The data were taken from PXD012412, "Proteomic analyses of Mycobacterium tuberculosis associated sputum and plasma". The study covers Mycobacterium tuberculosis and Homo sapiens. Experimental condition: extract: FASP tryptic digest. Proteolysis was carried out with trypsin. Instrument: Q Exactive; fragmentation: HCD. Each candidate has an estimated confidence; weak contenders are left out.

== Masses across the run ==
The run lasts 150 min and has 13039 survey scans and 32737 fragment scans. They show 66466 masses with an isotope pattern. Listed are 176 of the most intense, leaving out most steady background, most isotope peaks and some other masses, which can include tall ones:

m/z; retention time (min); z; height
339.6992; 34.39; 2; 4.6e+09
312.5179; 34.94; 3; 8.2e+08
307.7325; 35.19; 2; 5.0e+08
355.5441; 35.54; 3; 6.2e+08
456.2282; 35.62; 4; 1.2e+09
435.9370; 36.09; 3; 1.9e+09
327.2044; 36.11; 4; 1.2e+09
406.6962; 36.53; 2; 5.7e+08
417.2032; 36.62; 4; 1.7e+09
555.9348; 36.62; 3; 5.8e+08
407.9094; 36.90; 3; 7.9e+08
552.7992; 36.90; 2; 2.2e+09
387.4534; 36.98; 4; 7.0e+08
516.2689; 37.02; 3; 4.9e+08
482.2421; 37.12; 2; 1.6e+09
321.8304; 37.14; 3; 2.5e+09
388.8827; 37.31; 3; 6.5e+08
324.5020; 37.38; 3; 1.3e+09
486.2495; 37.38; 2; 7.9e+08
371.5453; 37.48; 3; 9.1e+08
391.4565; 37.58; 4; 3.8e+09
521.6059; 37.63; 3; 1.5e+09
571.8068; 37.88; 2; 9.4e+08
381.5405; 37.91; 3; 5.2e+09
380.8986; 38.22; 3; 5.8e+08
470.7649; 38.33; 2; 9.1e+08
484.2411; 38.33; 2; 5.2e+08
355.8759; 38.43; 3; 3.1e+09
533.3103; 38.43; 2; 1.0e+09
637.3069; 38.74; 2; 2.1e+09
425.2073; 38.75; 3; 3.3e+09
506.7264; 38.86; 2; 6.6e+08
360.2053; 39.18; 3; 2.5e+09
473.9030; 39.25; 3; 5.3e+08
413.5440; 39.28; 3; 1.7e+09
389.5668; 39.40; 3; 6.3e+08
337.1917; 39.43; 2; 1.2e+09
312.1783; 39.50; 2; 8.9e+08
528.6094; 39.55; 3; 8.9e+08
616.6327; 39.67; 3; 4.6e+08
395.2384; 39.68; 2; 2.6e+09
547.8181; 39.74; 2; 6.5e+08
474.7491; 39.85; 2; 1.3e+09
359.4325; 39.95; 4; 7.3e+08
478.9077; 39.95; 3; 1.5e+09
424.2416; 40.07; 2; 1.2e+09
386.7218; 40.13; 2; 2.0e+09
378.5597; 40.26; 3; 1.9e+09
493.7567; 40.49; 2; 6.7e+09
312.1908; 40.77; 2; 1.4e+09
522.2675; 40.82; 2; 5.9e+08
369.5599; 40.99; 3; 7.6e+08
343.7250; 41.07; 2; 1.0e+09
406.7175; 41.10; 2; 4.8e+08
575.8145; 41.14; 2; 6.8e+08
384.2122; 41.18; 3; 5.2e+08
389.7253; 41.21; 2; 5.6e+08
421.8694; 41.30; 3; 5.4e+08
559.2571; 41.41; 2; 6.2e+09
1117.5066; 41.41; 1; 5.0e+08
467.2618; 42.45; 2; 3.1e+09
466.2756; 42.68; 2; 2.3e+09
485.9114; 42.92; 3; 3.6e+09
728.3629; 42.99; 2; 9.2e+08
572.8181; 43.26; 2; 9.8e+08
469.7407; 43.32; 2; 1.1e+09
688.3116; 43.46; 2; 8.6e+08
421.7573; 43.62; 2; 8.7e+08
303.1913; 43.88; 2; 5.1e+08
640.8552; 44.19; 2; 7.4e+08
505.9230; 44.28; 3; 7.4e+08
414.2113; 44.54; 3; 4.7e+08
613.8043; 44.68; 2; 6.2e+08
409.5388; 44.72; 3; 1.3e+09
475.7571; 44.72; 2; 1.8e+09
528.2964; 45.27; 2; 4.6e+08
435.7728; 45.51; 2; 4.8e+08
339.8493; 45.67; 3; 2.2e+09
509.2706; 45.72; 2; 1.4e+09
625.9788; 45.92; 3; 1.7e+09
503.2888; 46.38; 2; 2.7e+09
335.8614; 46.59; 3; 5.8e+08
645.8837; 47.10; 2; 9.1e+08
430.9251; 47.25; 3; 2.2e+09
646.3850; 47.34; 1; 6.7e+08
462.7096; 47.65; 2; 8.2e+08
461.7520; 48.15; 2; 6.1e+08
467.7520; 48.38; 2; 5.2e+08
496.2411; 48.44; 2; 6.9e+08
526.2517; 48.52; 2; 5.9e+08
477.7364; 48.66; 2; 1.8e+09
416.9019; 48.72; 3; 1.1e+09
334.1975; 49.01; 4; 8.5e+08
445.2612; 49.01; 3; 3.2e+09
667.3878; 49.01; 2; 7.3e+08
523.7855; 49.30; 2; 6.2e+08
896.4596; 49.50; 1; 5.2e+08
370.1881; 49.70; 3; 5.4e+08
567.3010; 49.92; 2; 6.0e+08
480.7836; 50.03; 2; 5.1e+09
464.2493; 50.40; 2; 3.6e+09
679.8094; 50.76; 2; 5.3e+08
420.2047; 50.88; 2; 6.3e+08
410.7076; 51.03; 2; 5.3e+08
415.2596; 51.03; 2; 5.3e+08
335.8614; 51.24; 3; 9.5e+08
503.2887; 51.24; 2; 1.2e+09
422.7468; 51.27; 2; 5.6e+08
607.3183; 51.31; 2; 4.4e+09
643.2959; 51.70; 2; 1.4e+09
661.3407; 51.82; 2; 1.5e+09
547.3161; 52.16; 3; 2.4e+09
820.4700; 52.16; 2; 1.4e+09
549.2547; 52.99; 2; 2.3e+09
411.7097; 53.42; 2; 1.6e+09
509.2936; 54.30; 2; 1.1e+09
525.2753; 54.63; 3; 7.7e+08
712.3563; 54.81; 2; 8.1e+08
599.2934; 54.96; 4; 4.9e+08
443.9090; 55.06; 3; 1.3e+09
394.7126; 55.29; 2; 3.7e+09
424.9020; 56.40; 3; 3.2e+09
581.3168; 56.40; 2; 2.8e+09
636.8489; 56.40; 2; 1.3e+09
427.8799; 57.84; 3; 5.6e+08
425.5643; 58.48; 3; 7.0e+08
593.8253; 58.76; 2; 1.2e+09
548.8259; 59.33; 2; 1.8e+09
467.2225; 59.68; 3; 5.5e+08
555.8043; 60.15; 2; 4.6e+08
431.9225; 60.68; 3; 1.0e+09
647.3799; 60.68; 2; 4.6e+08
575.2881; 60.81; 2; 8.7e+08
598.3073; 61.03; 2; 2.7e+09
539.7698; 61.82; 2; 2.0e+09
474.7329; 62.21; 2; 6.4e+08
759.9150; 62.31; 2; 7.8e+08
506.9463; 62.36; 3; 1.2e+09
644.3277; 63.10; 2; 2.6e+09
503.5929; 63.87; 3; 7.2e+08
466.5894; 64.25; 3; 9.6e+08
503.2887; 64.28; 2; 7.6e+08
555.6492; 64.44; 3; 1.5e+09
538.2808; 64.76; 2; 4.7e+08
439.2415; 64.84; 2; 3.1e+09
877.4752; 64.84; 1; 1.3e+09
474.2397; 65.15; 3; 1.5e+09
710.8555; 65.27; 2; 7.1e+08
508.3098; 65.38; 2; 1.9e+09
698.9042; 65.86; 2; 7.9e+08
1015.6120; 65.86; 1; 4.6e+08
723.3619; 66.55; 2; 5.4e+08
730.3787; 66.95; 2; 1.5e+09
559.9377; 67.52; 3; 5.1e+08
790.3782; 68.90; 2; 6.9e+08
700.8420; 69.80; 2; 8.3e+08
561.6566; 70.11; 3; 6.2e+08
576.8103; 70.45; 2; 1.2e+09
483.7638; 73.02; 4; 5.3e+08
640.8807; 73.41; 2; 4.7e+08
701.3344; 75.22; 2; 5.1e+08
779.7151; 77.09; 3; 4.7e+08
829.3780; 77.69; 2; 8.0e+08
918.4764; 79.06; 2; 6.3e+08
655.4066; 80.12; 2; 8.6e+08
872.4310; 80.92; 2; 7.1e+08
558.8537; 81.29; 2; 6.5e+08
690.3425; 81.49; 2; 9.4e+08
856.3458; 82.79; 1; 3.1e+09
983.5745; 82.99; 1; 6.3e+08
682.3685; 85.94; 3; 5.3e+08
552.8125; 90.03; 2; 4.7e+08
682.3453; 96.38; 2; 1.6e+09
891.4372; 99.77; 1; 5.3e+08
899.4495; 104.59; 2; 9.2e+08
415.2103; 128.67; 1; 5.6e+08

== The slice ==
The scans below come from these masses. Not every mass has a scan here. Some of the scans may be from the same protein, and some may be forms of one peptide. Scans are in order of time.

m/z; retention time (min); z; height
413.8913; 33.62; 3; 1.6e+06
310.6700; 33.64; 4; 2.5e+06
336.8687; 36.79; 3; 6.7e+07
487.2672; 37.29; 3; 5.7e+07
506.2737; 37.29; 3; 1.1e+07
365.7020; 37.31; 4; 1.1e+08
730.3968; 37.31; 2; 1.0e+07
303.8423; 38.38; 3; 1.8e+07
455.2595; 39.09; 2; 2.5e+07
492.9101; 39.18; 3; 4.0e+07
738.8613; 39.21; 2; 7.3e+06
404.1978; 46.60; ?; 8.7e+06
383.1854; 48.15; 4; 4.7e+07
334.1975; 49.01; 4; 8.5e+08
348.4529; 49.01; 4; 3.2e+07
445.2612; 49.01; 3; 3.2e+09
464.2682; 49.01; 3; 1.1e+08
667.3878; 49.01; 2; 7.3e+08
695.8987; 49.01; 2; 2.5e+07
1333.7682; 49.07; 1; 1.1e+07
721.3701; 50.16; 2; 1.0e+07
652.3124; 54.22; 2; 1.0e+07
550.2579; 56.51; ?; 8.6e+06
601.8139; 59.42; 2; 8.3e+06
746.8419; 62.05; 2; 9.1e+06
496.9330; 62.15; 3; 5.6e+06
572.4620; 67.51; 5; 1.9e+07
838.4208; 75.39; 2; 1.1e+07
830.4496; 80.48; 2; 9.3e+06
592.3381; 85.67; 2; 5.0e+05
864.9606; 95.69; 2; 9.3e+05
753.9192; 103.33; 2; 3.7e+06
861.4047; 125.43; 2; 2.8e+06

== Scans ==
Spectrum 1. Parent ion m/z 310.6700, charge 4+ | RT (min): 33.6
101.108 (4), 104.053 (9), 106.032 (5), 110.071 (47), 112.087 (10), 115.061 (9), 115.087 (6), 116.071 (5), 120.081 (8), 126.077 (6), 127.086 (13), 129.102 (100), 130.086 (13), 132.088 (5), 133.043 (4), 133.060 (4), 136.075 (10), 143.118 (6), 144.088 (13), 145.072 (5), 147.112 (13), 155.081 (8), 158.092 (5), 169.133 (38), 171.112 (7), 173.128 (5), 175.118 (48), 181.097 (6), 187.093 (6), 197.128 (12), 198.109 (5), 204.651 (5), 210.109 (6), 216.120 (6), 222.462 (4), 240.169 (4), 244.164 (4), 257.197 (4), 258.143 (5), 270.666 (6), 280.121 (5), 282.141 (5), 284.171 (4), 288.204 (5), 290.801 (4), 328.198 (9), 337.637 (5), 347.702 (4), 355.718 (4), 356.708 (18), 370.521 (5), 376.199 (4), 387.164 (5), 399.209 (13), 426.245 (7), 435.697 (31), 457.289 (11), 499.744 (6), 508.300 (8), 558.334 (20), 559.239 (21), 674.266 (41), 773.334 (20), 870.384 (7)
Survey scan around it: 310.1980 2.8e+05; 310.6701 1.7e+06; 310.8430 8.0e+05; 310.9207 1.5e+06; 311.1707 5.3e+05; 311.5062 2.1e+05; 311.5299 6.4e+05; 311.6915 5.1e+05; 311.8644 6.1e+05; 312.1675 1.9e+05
Fragment matches:
- 101.108: immonium K
- 110.071: immonium H
- 112.087: immonium R-NH3
- 133.043: immonium C(cam)
- 158.092: y1-NH3
- 175.118: y1
- 280.121: y4²⁺
- 290.801: y7³⁺
- 337.637: y5²⁺
- 376.199: y9³⁺
- 399.209: y3
- 435.697: y7²⁺
- 499.744: y8²⁺
- 559.239: y4
- 674.266: y5
- 773.334: y6
- 870.384: y7
Proposed peptide: IKKPVDC[Carbamidomethyl]SHR (confident)

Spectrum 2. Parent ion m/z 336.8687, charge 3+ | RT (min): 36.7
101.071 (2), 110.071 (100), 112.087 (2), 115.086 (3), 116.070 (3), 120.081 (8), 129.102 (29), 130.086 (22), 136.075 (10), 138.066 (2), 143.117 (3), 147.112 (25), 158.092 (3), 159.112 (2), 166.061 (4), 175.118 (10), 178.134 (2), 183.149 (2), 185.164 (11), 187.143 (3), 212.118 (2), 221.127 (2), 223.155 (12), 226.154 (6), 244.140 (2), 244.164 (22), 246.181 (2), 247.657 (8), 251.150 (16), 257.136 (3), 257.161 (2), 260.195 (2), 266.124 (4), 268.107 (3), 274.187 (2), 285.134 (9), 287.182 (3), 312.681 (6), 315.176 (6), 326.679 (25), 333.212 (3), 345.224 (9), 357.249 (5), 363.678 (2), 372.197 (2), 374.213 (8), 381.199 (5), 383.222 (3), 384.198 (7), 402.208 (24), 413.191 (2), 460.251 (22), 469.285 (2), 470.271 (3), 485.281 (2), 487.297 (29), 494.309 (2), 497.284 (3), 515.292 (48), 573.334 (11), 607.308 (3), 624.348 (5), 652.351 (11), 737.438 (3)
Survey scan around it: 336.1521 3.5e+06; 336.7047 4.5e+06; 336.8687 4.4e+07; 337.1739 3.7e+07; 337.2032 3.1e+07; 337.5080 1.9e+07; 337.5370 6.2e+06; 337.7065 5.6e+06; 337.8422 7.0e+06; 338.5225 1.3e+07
Fragment matches:
- 110.071: immonium H
- 112.087: immonium R-NH3
- 129.102: y1-H2O
- 130.086: y1-NH3
- 147.112: y1
- 158.092: b3²⁺
- 223.155: LH-CO internal
- 226.154: y2-H2O
- 244.140: b2
- 244.164: y2
- 247.657: y4²⁺
- 251.150: LH internal
- 287.182: a3
- 315.176: b3
- 326.679: b6²⁺
- 357.249: y3
- 374.213: b7-H2O²⁺
- 383.222: b7²⁺
- 384.198: b4-H2O
- 402.208: b4
- 487.297: a5
- 494.309: y4
- 497.284: b5-H2O
- 515.292: b5
- 652.351: b6
Proposed peptide: RSASLHLPK (confident)

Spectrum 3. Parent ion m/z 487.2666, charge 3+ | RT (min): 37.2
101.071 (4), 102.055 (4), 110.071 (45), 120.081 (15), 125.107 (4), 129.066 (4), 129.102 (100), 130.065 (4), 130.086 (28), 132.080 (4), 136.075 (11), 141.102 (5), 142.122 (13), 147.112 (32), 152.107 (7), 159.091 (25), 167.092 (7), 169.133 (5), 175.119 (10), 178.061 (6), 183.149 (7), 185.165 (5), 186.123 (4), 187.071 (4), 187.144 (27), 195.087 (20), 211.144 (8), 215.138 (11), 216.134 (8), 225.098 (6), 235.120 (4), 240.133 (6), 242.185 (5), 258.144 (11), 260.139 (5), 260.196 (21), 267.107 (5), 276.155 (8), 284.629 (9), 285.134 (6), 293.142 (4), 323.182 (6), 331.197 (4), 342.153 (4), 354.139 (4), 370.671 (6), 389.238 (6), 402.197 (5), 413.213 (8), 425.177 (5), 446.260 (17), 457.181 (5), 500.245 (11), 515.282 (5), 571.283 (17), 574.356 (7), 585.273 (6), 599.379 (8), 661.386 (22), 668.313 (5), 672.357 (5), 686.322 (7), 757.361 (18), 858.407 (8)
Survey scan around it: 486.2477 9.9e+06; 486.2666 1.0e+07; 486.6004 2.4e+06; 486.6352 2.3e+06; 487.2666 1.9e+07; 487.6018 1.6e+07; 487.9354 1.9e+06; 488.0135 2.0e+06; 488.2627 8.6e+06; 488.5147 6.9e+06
Fragment matches:
- 102.055: immonium E
- 110.071: immonium H
- 120.081: immonium F
- 129.102: y1-H2O
- 130.086: y1-NH3
- 147.112: y1
- 186.123: b2
- 242.185: y2-H2O
- 260.196: y2
- 284.629: b5-NH3²⁺
- 293.142: b5²⁺
- 323.182: b3
- 331.197: y6²⁺
- 342.153: GHF internal
- 389.238: y3
- 402.197: SKGE internal
- 446.260: y4
- 457.181: GHFD internal
- 574.356: y5
- 585.273: b5
- 661.386: y6
- 668.313: b6-H2O
- 686.322: b6
Proposed peptide: KGHFDTLSKGELK (confident)
Probable co-eluting peptide: LTWASHEK/2 at m/z 486.25, with b2 215.138, y2 276.155, y3 413.213, y4 500.245, y5 571.283, y6 757.361, y7 858.407

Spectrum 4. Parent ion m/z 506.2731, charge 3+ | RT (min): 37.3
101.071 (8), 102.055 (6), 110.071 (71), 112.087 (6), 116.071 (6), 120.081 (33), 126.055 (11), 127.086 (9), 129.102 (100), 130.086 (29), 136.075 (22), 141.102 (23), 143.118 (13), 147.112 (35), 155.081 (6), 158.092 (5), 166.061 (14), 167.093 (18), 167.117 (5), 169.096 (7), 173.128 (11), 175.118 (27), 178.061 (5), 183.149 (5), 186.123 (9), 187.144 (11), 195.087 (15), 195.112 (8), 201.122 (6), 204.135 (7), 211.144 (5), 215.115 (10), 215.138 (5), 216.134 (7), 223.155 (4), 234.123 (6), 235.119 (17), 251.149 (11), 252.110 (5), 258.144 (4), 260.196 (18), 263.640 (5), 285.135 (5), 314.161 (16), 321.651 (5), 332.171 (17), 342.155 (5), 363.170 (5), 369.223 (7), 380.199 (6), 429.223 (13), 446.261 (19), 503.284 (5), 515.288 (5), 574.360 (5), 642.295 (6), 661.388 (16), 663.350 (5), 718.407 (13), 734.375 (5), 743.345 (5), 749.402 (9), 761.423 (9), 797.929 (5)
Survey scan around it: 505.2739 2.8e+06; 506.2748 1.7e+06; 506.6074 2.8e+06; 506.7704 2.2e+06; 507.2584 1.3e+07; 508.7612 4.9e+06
Fragment matches:
- 102.055: immonium E
- 110.071: immonium H
- 120.081: immonium F
- 129.102: y1-H2O
- 130.086: y1-NH3
- 147.112: y1
- 169.096: b2-NH3
- 186.123: b2
- 260.196: y2
- 321.651: b5²⁺
- 363.170: b6-H2O²⁺
- 380.199: b3
- 446.261: y4
- 574.360: y5
- 642.295: b5
- 661.388: y6
- 743.345: b6
Proposed peptide: KGH[Carbamidomethyl]FDTLSKGELK (unlikely); [Carbamidomethyl]-KGHFDTLSKGELK (unlikely); K[Carbamidomethyl]GHFDTLSKGELK (unlikely)

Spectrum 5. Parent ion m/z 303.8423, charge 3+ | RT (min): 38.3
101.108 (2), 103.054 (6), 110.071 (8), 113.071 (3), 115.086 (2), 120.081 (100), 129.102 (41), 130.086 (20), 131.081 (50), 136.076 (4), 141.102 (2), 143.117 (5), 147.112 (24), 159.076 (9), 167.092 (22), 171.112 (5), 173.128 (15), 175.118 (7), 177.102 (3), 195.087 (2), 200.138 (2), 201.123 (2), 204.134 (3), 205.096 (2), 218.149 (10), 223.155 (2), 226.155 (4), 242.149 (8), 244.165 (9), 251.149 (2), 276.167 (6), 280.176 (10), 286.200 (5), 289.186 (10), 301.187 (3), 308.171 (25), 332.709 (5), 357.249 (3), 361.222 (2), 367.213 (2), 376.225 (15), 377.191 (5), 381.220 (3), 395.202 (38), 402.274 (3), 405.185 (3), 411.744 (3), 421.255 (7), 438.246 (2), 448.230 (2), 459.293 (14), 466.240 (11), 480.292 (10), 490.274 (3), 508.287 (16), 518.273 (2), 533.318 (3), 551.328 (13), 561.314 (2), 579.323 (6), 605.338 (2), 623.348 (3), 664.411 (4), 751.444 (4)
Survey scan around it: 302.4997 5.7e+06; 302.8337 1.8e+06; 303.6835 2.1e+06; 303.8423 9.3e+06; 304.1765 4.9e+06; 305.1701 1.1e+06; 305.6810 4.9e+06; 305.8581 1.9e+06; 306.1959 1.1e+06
Against scan 2, the neutral mass is about 99.08 Da lighter. Recurring here: scan 2's y1, y2 and y3.
Fragment matches:
- 101.108: immonium K
- 110.071: immonium H
- 129.102: y1-H2O
- 130.086: y1-NH3
- 131.081: a2
- 147.112: y1
- 159.076: b2
- 226.155: y2-H2O
- 244.165: y2
- 276.167: y4²⁺
- 332.709: y5²⁺
- 357.249: y3
- 376.225: y6²⁺
- 377.191: SLH[Carbamidomethyl]-H2O internal
- 395.202: SLH[Carbamidomethyl] internal
- 411.744: y7²⁺
- 421.255: LH[Carbamidomethyl]L internal
- 466.240: ASLH[Carbamidomethyl] internal
- 508.287: SLH[Carbamidomethyl]L internal
- 533.318: y4-H2O
- 551.328: y4
- 664.411: y5
- 751.444: y6
Proposed peptide: SASLH[Carbamidomethyl]LPK (probable)

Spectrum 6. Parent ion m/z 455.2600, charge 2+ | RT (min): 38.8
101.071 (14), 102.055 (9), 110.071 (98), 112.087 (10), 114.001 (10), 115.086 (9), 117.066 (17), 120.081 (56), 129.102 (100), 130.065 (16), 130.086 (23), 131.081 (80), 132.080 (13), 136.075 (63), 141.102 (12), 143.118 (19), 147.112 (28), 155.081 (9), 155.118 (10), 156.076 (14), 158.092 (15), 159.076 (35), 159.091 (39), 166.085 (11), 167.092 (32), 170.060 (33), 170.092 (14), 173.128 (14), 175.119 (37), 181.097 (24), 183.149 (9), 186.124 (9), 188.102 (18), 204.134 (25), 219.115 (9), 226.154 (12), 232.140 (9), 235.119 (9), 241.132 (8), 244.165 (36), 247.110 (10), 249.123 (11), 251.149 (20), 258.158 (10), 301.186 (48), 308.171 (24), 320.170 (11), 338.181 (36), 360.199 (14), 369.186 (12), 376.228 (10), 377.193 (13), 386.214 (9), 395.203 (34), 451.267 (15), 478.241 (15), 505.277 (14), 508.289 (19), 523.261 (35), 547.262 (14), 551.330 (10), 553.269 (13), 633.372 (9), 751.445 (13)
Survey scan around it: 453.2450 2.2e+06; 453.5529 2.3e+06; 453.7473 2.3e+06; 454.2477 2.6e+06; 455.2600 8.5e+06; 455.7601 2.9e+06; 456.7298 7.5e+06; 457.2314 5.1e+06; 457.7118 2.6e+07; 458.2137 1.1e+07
Same neutral mass as scan 5, at another charge. Shared peaks include scan 5's b2, y1, y2, y4, y6 and y6²⁺.
Fragment matches:
- 110.071: immonium H
- 129.102: y1-H2O
- 130.086: y1-NH3
- 131.081: a2
- 147.112: y1
- 159.076: b2
- 226.154: y2-H2O
- 244.165: y2
- 376.228: y6²⁺
- 377.193: SLH[Carbamidomethyl]-H2O internal
- 395.203: SLH[Carbamidomethyl] internal
- 508.289: SLH[Carbamidomethyl]L internal
- 551.330: y4
- 553.269: b5
- 751.445: y6
Proposed peptide: SASLH[Carbamidomethyl]LPK (possible)

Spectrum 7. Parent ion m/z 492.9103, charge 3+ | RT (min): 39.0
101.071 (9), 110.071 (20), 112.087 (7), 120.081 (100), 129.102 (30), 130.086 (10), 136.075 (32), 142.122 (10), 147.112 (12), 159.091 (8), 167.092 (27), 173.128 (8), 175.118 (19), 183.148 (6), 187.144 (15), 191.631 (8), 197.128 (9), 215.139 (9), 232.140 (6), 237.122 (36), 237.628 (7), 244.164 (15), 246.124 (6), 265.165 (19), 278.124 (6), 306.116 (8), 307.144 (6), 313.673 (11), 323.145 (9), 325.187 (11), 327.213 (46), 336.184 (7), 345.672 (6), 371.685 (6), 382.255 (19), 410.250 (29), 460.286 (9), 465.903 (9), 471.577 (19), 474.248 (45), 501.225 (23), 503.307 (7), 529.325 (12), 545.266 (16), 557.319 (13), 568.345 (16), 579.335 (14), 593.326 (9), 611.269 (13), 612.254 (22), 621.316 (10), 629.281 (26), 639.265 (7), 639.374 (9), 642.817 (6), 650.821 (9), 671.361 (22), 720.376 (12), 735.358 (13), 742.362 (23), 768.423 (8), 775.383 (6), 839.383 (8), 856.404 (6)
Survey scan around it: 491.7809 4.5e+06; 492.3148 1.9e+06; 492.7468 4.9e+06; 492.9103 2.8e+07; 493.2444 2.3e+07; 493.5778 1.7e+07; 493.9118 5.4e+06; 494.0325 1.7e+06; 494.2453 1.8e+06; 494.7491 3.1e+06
Fragment matches:
- 101.071: immonium Q
- 110.071: immonium H
- 112.087: immonium R-NH3
- 120.081: immonium F
- 129.102: y1-H2O
- 130.086: y1-NH3
- 147.112: y1
- 237.628: b4²⁺
- 307.144: y2
- 327.213: b3
- 371.685: y5²⁺
- 410.250: b4-CH4SO
- 471.577: parent-CH4SO³⁺
- 474.248: b4
- 501.225: y3
- 557.319: b5-CH4SO
- 611.269: y4-H2O
- 612.254: y4-NH3
- 621.316: b5
- 629.281: y4
- 671.361: b6-CH4SO
- 735.358: b6
- 742.362: y5
- 839.383: y6-NH3
- 856.404: y6
Proposed peptide: RLGM[Oxidation]FNIQH[Carbamidomethyl]C[Carbamidomethyl]K (probable)

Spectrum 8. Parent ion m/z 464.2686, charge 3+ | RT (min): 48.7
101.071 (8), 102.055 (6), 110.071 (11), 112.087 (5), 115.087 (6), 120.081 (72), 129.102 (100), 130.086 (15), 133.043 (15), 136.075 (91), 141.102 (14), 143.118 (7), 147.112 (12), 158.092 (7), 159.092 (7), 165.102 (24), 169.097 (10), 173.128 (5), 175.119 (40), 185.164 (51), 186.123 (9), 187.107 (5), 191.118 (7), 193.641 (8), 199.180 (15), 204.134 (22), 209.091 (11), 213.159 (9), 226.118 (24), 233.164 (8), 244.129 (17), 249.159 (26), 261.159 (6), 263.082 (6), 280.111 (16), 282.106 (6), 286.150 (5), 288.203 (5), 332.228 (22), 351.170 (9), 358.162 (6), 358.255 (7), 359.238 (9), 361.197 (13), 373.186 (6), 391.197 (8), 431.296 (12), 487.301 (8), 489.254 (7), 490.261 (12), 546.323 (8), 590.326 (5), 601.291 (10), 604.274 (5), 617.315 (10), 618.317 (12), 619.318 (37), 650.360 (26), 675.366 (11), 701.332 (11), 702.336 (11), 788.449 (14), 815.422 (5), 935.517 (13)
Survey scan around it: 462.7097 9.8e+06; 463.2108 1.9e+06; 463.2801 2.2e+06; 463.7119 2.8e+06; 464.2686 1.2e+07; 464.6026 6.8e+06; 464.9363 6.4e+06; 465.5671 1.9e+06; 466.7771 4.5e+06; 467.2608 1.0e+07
Fragment matches:
- 102.055: immonium E
- 120.081: immonium F
- 129.102: y1-H2O
- 130.086: y1-NH3
- 147.112: y1
- 185.164: a2
- 213.159: b2
- 332.228: y2
- 358.162: LED internal
- 391.197: DKF internal
- 431.296: y3
- 490.261: VDKF internal
- 546.323: y4
- 675.366: y5
- 788.449: y6
- 935.517: y7
Proposed peptide: LVDKFLEDVK[Carbamidomethyl]K (likely)

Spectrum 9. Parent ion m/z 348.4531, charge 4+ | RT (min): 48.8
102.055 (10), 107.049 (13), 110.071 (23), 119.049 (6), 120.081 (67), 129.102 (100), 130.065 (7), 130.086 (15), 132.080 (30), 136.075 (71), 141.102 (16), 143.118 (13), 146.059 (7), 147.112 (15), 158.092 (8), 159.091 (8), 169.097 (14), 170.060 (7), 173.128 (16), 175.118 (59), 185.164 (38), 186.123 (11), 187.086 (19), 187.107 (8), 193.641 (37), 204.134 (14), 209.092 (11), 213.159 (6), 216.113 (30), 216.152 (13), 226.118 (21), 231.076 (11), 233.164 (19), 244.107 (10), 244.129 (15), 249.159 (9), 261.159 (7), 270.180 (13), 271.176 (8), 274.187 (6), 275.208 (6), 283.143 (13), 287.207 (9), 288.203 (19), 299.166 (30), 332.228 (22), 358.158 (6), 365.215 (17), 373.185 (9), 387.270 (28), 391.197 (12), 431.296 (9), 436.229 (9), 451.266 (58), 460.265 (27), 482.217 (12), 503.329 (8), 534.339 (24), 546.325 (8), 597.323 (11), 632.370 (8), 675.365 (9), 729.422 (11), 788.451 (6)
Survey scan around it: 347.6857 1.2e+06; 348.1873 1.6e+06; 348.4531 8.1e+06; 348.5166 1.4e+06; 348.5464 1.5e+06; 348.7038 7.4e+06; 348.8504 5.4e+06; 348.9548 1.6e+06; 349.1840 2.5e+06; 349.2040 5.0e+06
Fragment matches:
- 102.055: immonium E
- 120.081: immonium F
- 129.102: y1-H2O
- 130.086: y1-NH3
- 147.112: y1
- 185.164: a2
- 213.159: b2
- 216.152: y3²⁺
- 332.228: y2
- 431.296: y3
- 546.325: y4
- 675.365: y5
- 788.451: y6
Proposed peptide: LVDKFLEDVK[Carbamidomethyl]K (likely)

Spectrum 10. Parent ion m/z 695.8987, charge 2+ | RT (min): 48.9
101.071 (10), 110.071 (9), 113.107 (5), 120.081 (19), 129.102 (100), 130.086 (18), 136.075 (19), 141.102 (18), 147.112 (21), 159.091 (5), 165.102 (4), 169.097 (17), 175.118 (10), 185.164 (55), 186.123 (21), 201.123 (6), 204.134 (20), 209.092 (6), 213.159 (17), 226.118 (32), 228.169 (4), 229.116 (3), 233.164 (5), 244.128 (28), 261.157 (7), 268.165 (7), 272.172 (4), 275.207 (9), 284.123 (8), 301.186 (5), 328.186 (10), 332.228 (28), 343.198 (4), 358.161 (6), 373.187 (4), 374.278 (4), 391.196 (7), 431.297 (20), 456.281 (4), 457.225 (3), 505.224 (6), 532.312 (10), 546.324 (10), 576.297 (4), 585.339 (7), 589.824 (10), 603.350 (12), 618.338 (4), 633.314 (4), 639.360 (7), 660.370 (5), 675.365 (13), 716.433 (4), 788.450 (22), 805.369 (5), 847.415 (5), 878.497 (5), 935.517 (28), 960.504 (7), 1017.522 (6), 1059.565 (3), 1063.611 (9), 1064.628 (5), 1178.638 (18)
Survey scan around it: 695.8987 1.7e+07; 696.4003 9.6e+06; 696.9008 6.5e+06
Fragment matches:
- 120.081: immonium F
- 129.102: y1-H2O
- 130.086: y1-NH3
- 147.112: y1
- 185.164: a2
- 213.159: b2
- 233.164: FL-CO internal
- 244.128: DK internal
- 261.157: FL internal
- 328.186: b3
- 332.228: y2
- 343.198: VDK internal
- 358.161: LED internal
- 391.196: DKF internal
- 431.297: y3
- 456.281: b4
- 457.225: LEDV internal
- 505.224: FLED internal
- 532.312: y8²⁺
- 546.324: y4
- 585.339: b5-H2O
- 589.824: y9²⁺
- 603.350: b5
- 639.360: y10²⁺
- 675.365: y5
- 716.433: b6
- 788.450: y6
- 935.517: y7
- 960.504: b8
- 1059.565: b9
- 1063.611: y8
- 1178.638: y9
Proposed peptide: LVDKFLEDVK[Carbamidomethyl]K (likely)

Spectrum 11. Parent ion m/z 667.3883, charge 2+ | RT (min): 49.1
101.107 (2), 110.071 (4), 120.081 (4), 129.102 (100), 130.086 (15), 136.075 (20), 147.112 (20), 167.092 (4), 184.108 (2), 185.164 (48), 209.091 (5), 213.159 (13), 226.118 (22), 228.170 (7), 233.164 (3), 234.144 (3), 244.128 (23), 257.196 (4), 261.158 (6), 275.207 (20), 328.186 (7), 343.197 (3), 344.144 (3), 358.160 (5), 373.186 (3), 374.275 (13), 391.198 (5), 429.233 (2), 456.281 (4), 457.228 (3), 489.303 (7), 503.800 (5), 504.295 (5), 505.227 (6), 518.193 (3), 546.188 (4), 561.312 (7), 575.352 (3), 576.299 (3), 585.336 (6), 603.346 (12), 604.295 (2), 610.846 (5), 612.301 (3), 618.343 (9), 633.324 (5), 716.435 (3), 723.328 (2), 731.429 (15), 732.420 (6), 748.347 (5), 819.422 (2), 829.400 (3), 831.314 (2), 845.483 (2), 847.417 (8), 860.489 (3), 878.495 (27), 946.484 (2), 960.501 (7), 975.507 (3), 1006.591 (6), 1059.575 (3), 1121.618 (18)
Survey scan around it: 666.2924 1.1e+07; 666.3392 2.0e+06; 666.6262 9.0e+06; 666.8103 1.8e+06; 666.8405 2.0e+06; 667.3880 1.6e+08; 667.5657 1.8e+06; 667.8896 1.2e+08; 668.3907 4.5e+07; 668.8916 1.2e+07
Fragment matches:
- 101.107: immonium K
- 120.081: immonium F
- 129.102: y1-H2O
- 130.086: y1-NH3
- 147.112: y1
- 185.164: a2
- 213.159: b2
- 228.170: VK internal
- 233.164: FL-CO internal
- 244.128: DK internal
- 257.196: y2-H2O
- 261.158: FL internal
- 275.207: y2
- 328.186: b3
- 343.197: VDK internal
- 344.144: EDV internal
- 358.160: LED internal
- 374.275: y3
- 391.198: DKF internal
- 456.281: b4
- 457.228: LEDV internal
- 489.303: y4
- 503.800: y8²⁺
- 505.227: FLED internal
- 561.312: y9²⁺
- 575.352: a5
- 585.336: b5-H2O
- 603.346: b5
- 610.846: y10²⁺
- 618.343: y5
- 716.435: b6
- 731.429: y6
- 860.489: y7-H2O
- 878.495: y7
- 960.501: b8
- 1006.591: y8
- 1059.575: b9
- 1121.618: y9
Proposed peptide: LVDKFLEDVKK (confident)

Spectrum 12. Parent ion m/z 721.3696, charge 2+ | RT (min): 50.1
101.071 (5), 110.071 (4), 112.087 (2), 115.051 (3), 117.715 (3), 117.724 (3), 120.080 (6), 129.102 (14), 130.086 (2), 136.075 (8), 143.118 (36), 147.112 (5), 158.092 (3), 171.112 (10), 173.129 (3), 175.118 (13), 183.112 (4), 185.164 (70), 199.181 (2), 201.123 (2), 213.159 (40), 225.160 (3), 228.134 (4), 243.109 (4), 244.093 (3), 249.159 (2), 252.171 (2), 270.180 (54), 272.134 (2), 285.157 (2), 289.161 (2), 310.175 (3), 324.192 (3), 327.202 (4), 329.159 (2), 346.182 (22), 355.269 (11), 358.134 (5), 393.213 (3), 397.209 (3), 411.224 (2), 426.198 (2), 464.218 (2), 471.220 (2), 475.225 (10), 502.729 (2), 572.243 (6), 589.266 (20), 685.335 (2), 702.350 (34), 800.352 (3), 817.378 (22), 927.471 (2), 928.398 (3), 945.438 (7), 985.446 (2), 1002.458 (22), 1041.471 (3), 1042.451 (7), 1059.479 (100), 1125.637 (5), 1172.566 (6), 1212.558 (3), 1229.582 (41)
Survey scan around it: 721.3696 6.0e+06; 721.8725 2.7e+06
Fragment matches:
- 101.071: immonium Q
- 112.087: immonium R-NH3
- 115.051: GG internal
- 143.118: GI-CO internal
- 158.092: y1-NH3
- 171.112: GI internal
- 175.118: y1
- 185.164: a2
- 213.159: b2
- 228.134: LN internal
- 243.109: GGQ internal
- 244.093: QD internal
- 252.171: b3-H2O
- 270.180: b3
- 272.134: y2-NH3
- 285.157: GIGG internal
- 289.161: y2
- 327.202: VGIG internal
- 329.159: y3-NH3
- 346.182: y3
- 358.134: GGQD internal
- 464.218: y8-H2O²⁺
- 471.220: QDLN internal
- 475.225: y4
- 572.243: y5-NH3
- 589.266: y5
- 702.350: y6
- 800.352: y7-NH3
- 817.378: y7
- 945.438: y8
- 1002.458: y9
- 1041.471: y10-H2O
- 1042.451: y10-NH3
- 1059.479: y10
- 1172.566: y11
- 1212.558: y12-NH3
- 1229.582: y12
Proposed peptide: LVGIGGQDLNEGNR (confident)

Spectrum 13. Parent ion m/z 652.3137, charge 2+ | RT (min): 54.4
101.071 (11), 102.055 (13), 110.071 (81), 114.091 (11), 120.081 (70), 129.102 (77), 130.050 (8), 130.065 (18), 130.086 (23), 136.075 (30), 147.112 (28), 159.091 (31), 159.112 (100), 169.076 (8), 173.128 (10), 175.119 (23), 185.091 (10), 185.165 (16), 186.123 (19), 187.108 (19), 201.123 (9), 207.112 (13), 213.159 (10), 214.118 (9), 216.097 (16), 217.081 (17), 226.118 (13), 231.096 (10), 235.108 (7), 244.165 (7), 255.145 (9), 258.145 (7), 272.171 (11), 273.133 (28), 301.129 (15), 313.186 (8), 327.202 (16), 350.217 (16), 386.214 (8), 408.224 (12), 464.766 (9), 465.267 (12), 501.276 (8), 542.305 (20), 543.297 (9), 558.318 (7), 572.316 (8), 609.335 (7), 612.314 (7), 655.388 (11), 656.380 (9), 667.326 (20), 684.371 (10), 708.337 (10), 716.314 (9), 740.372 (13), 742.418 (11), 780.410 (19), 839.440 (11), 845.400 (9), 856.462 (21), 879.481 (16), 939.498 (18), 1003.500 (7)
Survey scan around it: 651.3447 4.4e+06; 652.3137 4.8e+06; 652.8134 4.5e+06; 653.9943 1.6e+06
Fragment matches:
- 159.091: immonium W
- 175.119: y1
- 255.145: y2-NH3
- 272.171: y2
- 273.133: a2
- 301.129: b2
- 386.214: y3
- 542.305: y5
- 655.388: y6
- 742.418: y7
- 839.440: y8-NH3
- 856.462: y8
- 939.498: y9-CH4SO
- 1003.500: y9
Proposed peptide: NWM[Oxidation]NSLGVNPR (confident)

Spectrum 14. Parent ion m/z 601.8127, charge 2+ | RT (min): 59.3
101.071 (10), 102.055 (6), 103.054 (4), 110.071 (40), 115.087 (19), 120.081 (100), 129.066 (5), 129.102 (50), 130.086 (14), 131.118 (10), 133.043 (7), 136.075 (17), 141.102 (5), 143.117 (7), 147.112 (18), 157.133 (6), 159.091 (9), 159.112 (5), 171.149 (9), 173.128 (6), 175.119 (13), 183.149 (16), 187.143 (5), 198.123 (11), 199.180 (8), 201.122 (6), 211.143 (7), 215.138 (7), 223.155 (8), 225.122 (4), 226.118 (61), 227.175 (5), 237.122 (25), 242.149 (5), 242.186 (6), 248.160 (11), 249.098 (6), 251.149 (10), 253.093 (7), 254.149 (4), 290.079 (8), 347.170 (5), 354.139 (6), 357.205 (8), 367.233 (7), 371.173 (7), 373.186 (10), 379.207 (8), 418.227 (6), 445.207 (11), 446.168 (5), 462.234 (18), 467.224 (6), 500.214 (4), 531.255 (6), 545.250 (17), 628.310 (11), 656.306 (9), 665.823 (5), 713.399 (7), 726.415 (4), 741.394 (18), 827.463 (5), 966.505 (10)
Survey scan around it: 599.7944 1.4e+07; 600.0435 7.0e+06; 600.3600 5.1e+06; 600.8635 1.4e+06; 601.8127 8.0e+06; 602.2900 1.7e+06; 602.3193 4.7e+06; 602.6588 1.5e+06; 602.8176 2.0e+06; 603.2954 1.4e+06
Fragment matches:
- 101.071: immonium Q
- 102.055: immonium E
- 120.081: immonium F
- 133.043: immonium C(cam)
- 237.122: y2
- 242.186: b2
- 347.170: y3-H2O
- 371.173: C[Carbamidomethyl]PI internal
- 373.186: PQF internal
- 445.207: y4-NH3
- 462.234: y4
- 500.214: EC[Carbamidomethyl]PI internal
- 531.255: b4
- 628.310: b5
- 713.399: a6
- 741.394: b6
- 966.505: b8
Proposed peptide: IKEC[Carbamidomethyl]PIPQFA (confident)

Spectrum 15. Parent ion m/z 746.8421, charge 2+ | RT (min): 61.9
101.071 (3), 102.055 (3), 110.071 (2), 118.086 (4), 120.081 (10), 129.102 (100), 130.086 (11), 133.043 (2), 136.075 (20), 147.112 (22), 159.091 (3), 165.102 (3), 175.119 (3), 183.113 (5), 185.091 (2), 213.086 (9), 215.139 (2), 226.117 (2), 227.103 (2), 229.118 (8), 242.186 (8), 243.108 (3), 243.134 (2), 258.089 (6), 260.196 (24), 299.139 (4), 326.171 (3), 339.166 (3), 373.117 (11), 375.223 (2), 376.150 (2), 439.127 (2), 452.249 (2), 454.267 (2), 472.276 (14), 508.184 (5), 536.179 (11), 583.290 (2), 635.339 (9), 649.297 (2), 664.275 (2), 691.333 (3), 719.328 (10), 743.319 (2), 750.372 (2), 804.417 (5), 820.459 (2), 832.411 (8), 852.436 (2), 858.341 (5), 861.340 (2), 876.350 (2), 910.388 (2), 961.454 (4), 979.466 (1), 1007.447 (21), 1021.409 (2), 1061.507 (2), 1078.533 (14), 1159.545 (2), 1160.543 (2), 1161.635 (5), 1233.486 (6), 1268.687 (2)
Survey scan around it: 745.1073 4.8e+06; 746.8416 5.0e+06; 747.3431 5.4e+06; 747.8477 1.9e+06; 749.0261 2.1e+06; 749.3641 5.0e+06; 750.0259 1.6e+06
Fragment matches:
- 129.102: y1-H2O
- 130.086: y1-NH3
- 133.043: immonium C(cam)
- 136.075: immonium Y
- 147.112: y1
- 242.186: y2-H2O
- 260.196: y2
- 326.171: PDI internal
- 373.117: PC[Carbamidomethyl]D internal
- 375.223: y3
- 376.150: DYP internal
- 439.127: C[Carbamidomethyl]DY internal
- 454.267: y4-H2O
- 472.276: y4
- 536.179: PC[Carbamidomethyl]DY internal
- 583.290: b5
- 635.339: y5
- 743.319: b6
- 858.341: b7
- 910.388: y7
- 1007.447: y8
- 1021.409: b8
- 1233.486: b10
Proposed peptide: C[Pyro-carbamidomethyl]TLKPC[Carbamidomethyl]DYPDIK (likely)

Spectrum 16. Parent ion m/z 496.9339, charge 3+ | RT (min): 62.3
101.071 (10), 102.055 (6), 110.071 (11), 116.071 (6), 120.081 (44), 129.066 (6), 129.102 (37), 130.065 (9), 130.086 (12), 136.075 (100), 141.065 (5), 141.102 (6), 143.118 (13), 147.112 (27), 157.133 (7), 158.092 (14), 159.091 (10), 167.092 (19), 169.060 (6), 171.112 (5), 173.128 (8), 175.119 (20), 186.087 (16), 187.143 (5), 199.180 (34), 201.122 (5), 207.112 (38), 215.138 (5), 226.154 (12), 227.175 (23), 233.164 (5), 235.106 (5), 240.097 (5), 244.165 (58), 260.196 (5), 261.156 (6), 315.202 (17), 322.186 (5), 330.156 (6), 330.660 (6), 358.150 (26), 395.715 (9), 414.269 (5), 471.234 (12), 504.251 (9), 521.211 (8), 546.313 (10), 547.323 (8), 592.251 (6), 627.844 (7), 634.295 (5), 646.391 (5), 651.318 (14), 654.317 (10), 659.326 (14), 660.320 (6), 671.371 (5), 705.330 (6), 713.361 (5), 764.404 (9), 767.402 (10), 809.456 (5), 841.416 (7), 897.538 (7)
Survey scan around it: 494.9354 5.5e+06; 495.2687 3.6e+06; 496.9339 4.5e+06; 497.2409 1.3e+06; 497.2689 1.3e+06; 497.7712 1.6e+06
Fragment matches:
- 101.071: immonium Q
- 102.055: immonium E
- 110.071: immonium H
- 129.102: y1-H2O
- 130.086: y1-NH3
- 136.075: immonium Y
- 147.112: y1
- 207.112: a2
- 226.154: y2-H2O
- 235.106: b2
- 244.165: y2
- 315.202: y3
- 414.269: y4
- 471.234: YH[Carbamidomethyl]L internal
- 521.211: YYH[Carbamidomethyl] internal
- 546.313: y9²⁺
- 592.251: b4
- 627.844: y10²⁺
- 634.295: YYH[Carbamidomethyl]L internal
- 671.371: y6
- 705.330: b5
- 897.538: y8
Proposed peptide: AYYH[Carbamidomethyl]LLEQVAPK (probable)

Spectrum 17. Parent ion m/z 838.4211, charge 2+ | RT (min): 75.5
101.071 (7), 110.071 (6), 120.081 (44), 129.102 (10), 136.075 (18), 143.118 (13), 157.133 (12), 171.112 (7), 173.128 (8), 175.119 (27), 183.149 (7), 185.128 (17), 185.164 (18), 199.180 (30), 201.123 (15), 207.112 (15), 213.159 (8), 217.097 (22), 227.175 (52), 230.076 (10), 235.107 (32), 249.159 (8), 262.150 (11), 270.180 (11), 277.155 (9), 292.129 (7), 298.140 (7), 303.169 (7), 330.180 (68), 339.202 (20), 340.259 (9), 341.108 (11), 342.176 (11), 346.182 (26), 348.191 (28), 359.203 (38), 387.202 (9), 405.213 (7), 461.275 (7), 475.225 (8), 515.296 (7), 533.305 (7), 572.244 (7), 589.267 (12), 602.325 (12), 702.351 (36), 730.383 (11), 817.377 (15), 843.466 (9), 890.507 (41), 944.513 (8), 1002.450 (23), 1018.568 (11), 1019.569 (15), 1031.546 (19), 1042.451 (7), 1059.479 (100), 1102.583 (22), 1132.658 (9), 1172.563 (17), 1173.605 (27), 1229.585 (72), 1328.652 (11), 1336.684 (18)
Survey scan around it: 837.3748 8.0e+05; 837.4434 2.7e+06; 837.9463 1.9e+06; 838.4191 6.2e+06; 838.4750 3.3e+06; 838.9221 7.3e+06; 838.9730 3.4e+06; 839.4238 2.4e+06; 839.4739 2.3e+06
Against scan 12, the neutral mass is about 234.10 Da heavier. Recurring here: scan 12's y4, y5, y6, y7, y9, y10, y11 and y12.
Fragment matches:
- 101.071: immonium Q
- 120.081: immonium F
- 143.118: GI-CO internal
- 171.112: GI internal
- 173.128: SL-CO internal
- 175.119: y1
- 185.164: LV-CO internal
- 201.123: SL internal
- 207.112: a2
- 213.159: LV internal
- 217.097: b2-H2O
- 235.107: b2
- 270.180: LVG internal
- 330.180: b3-H2O
- 346.182: y3
- 348.191: b3
- 475.225: y4
- 572.244: y5-NH3
- 589.267: y5
- 702.351: y6
- 817.377: y7
- 1002.450: y9
- 1042.451: y10-NH3
- 1059.479: y10
- 1172.563: y11
- 1229.585: y12
- 1328.652: y13
Proposed peptide: FSLVGIGGQDLNEGNR (confident)
Probable co-eluting peptide: LLIYAASTLQSGVPSR/2 at m/z 838.47, with b2 227.175, y2 262.150, b3 340.259, y3 359.203, y5 515.296, y6 602.325, y7 730.383, y8 843.466, y9 944.513, y10 1031.546, y11 1102.583, y13 1336.684

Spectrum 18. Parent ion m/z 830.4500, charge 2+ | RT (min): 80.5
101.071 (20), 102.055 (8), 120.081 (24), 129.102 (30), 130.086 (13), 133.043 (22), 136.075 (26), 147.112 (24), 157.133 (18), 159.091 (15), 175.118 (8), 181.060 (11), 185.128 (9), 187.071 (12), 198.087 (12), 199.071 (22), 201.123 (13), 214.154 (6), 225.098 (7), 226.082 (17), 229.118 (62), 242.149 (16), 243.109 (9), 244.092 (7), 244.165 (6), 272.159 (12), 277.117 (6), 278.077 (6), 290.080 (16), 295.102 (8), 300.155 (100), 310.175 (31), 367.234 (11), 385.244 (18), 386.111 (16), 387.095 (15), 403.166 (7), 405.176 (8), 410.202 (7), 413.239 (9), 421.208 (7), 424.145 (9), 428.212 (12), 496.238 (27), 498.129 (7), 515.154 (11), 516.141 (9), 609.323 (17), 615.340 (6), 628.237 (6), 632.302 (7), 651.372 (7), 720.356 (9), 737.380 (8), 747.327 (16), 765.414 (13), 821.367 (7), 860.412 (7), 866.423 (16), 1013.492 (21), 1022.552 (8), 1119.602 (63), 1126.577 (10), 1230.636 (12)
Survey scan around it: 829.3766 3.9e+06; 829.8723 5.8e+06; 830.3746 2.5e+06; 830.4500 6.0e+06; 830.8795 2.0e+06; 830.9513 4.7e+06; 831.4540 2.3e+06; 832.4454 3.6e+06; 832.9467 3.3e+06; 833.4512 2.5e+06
Fragment matches:
- 101.071: immonium Q
- 129.102: y1-H2O
- 130.086: y1-NH3
- 136.075: immonium Y
- 147.112: y1
- 201.123: a2
- 229.118: b2
- 272.159: a3
- 300.155: b3
- 385.244: a4
- 413.239: b4
- 428.212: DAIQ internal
- 632.302: PGSINY internal
- 651.372: y5
- 765.414: y6
- 1022.552: y9
- 1119.602: y10
- 1230.636: y11-NH3
Proposed peptide: IDAIQPGSINYDLLK (confident)

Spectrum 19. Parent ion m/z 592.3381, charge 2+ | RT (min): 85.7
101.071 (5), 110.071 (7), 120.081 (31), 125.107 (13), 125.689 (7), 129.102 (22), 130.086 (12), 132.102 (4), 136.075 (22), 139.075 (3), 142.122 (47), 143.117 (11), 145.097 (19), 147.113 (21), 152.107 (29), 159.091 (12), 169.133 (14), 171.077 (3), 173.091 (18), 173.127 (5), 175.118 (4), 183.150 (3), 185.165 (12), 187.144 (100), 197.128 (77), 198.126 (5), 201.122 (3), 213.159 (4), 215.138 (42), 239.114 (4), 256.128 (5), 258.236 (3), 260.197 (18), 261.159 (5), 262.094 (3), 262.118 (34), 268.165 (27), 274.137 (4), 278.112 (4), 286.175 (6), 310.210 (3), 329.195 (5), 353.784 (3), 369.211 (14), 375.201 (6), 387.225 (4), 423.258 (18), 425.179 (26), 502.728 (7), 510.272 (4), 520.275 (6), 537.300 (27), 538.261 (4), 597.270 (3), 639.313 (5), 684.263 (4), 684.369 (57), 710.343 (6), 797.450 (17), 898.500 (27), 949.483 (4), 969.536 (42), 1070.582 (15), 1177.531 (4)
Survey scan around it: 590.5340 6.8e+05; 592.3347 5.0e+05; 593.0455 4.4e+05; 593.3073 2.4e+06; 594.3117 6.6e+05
Fragment matches:
- 120.081: immonium F
- 129.102: y1-H2O
- 130.086: y1-NH3
- 136.075: immonium Y
- 145.097: TA-CO internal
- 147.113: y1
- 173.091: TA internal
- 187.144: a2
- 197.128: b2-H2O
- 215.138: b2
- 256.128: TAT-H2O internal
- 260.197: y2
- 261.159: IF internal
- 262.118: FN internal
- 268.165: b3-H2O
- 274.137: TAT internal
- 278.112: NY internal
- 286.175: b3
- 369.211: b4-H2O
- 375.201: IFN internal
- 387.225: b4
- 423.258: y3
- 425.179: FNY internal
- 520.275: y4-NH3
- 537.300: y4
- 538.261: IFNY internal
- 684.369: y5
- 797.450: y6
- 898.500: y7
- 969.536: y8
- 1070.582: y9
Proposed peptide: LTATIFNYLK (confident)

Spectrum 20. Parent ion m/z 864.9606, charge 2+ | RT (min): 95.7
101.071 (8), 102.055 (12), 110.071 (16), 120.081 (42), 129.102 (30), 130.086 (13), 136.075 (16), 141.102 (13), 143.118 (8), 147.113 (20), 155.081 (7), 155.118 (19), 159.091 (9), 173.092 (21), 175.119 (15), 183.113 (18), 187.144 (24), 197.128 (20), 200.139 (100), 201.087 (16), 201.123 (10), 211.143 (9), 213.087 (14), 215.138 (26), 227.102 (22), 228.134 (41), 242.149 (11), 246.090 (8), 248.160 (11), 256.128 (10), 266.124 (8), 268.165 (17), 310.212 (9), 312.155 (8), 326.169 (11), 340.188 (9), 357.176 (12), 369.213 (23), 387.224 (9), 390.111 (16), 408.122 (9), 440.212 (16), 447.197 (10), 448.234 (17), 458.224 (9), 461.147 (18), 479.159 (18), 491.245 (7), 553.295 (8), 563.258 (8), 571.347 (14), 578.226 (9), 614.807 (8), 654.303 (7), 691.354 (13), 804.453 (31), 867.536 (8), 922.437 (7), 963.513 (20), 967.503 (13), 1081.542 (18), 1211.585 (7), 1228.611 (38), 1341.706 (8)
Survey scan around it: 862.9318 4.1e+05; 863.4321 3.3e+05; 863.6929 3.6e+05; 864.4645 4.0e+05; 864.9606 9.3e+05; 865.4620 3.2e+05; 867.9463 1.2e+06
Fragment matches:
- 120.081: immonium F
- 136.075: immonium Y
- 175.119: y1
- 187.144: a2
- 197.128: b2-H2O
- 215.138: b2
- 268.165: b3-H2O
- 369.213: b4-H2O
- 387.224: b4
- 448.234: y3
- 563.258: y4
- 614.807: y9²⁺
- 691.354: y5
- 967.503: y7
- 1081.542: y8
- 1211.585: y9-NH3
- 1228.611: y9
- 1341.706: y10
Proposed peptide: LTATIFNYLKDC[Carbamidomethyl]IR picked at isotope +1 (confident)

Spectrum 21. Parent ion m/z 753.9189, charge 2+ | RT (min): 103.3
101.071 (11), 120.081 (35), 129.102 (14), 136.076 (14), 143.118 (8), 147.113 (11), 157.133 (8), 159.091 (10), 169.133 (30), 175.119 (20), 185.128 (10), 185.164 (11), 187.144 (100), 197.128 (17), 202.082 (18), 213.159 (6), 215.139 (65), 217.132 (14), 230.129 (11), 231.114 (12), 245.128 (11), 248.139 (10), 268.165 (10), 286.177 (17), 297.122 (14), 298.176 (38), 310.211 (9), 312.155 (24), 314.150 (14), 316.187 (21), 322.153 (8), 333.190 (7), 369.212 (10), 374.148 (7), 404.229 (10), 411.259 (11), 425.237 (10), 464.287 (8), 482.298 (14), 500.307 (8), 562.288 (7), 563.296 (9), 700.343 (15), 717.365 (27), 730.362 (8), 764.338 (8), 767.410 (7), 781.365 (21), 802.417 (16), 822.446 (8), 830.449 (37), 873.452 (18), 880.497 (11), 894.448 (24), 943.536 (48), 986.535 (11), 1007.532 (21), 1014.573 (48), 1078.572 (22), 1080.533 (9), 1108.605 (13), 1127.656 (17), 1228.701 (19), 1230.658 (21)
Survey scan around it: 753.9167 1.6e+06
Fragment matches:
- 101.071: immonium Q
- 159.091: immonium W
- 175.119: y1
- 187.144: a2
- 197.128: b2-H2O
- 215.139: b2
- 268.165: TLA-H2O internal
- 286.177: TLA internal
- 298.176: b3-H2O
- 316.187: b3
- 322.153: y2
- 411.259: b4-H2O
- 482.298: b5-H2O
- 500.307: b5
- 563.296: y4
- 717.365: y5-CH4SO
- 764.338: y5-NH3
- 781.365: y5
- 830.449: y6-CH4SO
- 894.448: y6
- 943.536: y7-CH4SO
- 1007.532: y7
- 1014.573: y8-CH4SO
- 1078.572: y8
- 1127.656: y9-CH4SO
- 1228.701: y10-CH4SO
Proposed peptide: TLTLALIW[Dioxidation]QLM[Oxidation]R (probable)

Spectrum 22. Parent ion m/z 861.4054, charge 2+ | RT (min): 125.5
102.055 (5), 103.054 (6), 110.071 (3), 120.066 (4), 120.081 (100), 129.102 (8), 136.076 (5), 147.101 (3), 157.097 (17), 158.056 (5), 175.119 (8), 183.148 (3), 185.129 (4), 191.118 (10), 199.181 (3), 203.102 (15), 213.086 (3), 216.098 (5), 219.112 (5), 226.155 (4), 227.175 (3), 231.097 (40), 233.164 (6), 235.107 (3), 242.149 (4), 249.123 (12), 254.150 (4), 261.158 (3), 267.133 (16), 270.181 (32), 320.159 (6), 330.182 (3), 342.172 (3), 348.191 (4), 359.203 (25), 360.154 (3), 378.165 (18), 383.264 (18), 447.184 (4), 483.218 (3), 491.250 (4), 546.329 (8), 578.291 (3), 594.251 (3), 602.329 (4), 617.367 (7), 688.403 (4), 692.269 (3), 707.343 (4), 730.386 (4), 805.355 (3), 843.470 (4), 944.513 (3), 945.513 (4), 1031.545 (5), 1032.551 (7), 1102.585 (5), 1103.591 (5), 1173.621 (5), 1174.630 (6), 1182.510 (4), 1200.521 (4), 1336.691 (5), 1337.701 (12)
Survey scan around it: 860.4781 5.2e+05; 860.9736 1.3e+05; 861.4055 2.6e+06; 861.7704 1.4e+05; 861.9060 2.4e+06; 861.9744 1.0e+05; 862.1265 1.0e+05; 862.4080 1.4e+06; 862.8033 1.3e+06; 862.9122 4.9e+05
Fragment matches:
- 102.055: y1-H2O
- 120.066: y1
- 120.081: immonium F
- 185.129: LA internal
- 191.118: AF-CO internal
- 203.102: a2
- 213.086: b2-H2O
- 216.098: NT internal
- 219.112: AF internal
- 231.097: b2
- 233.164: FL-CO internal
- 235.107: SF internal
- 249.123: y2-H2O
- 261.158: FL internal
- 267.133: y2
- 320.159: y3-H2O
- 330.182: FLS-H2O internal
- 348.191: FLS internal
- 360.154: b3-H2O
- 378.165: b3
- 491.250: b4
- 707.343: b6-H2O
- 1182.510: b10-H2O
- 1200.521: b10
Proposed peptide: TEFLSFMNTELAAFT (confident)

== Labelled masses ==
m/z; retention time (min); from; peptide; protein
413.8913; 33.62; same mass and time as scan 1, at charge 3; IKKPVDC[Carbamidomethyl]SHR; A2ML1
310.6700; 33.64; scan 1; IKKPVDC[Carbamidomethyl]SHR; A2ML1
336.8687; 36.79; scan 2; RSASLHLPK; SERPINA1
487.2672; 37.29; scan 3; KGHFDTLSKGELK; S100A12
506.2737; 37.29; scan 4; KGH[Carbamidomethyl]FDTLSKGELK (only a guess); S100A12, if the peptide is right
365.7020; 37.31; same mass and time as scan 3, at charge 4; KGHFDTLSKGELK; S100A12
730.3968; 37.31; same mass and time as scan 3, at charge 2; KGHFDTLSKGELK; S100A12
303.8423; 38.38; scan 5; SASLH[Carbamidomethyl]LPK; SERPINA1
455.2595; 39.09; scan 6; SASLH[Carbamidomethyl]LPK (uncertain); SERPINA1, if the peptide is right
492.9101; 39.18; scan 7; RLGM[Oxidation]FNIQH[Carbamidomethyl]C[Carbamidomethyl]K; SERPINA1
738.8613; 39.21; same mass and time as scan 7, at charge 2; RLGM[Oxidation]FNIQH[Carbamidomethyl]C[Carbamidomethyl]K; SERPINA1
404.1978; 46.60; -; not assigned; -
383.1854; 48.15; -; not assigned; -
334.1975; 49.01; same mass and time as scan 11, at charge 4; LVDKFLEDVKK; SERPINA1
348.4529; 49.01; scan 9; LVDKFLEDVK[Carbamidomethyl]K (uncertain); SERPINA1, if the peptide is right
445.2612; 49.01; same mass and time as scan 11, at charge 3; LVDKFLEDVKK; SERPINA1
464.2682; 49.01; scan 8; LVDKFLEDVK[Carbamidomethyl]K (uncertain); SERPINA1, if the peptide is right
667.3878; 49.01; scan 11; LVDKFLEDVKK; SERPINA1
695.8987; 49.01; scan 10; LVDKFLEDVK[Carbamidomethyl]K (uncertain); SERPINA1, if the peptide is right
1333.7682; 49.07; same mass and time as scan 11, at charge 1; LVDKFLEDVKK; SERPINA1
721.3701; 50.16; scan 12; LVGIGGQDLNEGNR; LCP1
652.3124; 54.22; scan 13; NWM[Oxidation]NSLGVNPR; LCP1
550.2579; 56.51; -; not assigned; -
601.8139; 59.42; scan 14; IKEC[Carbamidomethyl]PIPQFA; CYBB
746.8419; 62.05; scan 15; C[Pyro-carbamidomethyl]TLKPC[Carbamidomethyl]DYPDIK (uncertain); CFH, if the peptide is right
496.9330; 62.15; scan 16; AYYH[Carbamidomethyl]LLEQVAPK; LCP1
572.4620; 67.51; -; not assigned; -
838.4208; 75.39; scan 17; FSLVGIGGQDLNEGNR; LCP1
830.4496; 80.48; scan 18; IDAIQPGSINYDLLK; LCP1
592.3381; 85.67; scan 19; LTATIFNYLK; A2ML1
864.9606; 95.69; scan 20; LTATIFNYLKDC[Carbamidomethyl]IR picked at isotope +1; A2ML1
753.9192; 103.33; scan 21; TLTLALIW[Dioxidation]QLM[Oxidation]R; LCP1
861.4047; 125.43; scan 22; TEFLSFMNTELAAFT; S100A11

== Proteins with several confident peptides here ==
- Scans 1, 19 and 20: 3 peptides of Alpha-2-macroglobulin-like protein 1 (A2ML1, A8K2U0). These scans cover residues 688-697 and 808-821 of its 1454 residues.
- Scans 2, 5, 7 and 11: 4 peptides of Alpha-1-antitrypsin (SERPINA1, P01009). These scans cover residues 150-160, 247-257 and 306-314 of its 418 residues. Scans 6, 8, 9 and 10 may belong here too.
- Scans 12, 13, 16, 17, 18 and 21: 6 peptides of Plastin-2 (LCP1, P13796). These scans cover residues 298-309, 402-412, 473-500 and 556-570 of its 627 residues.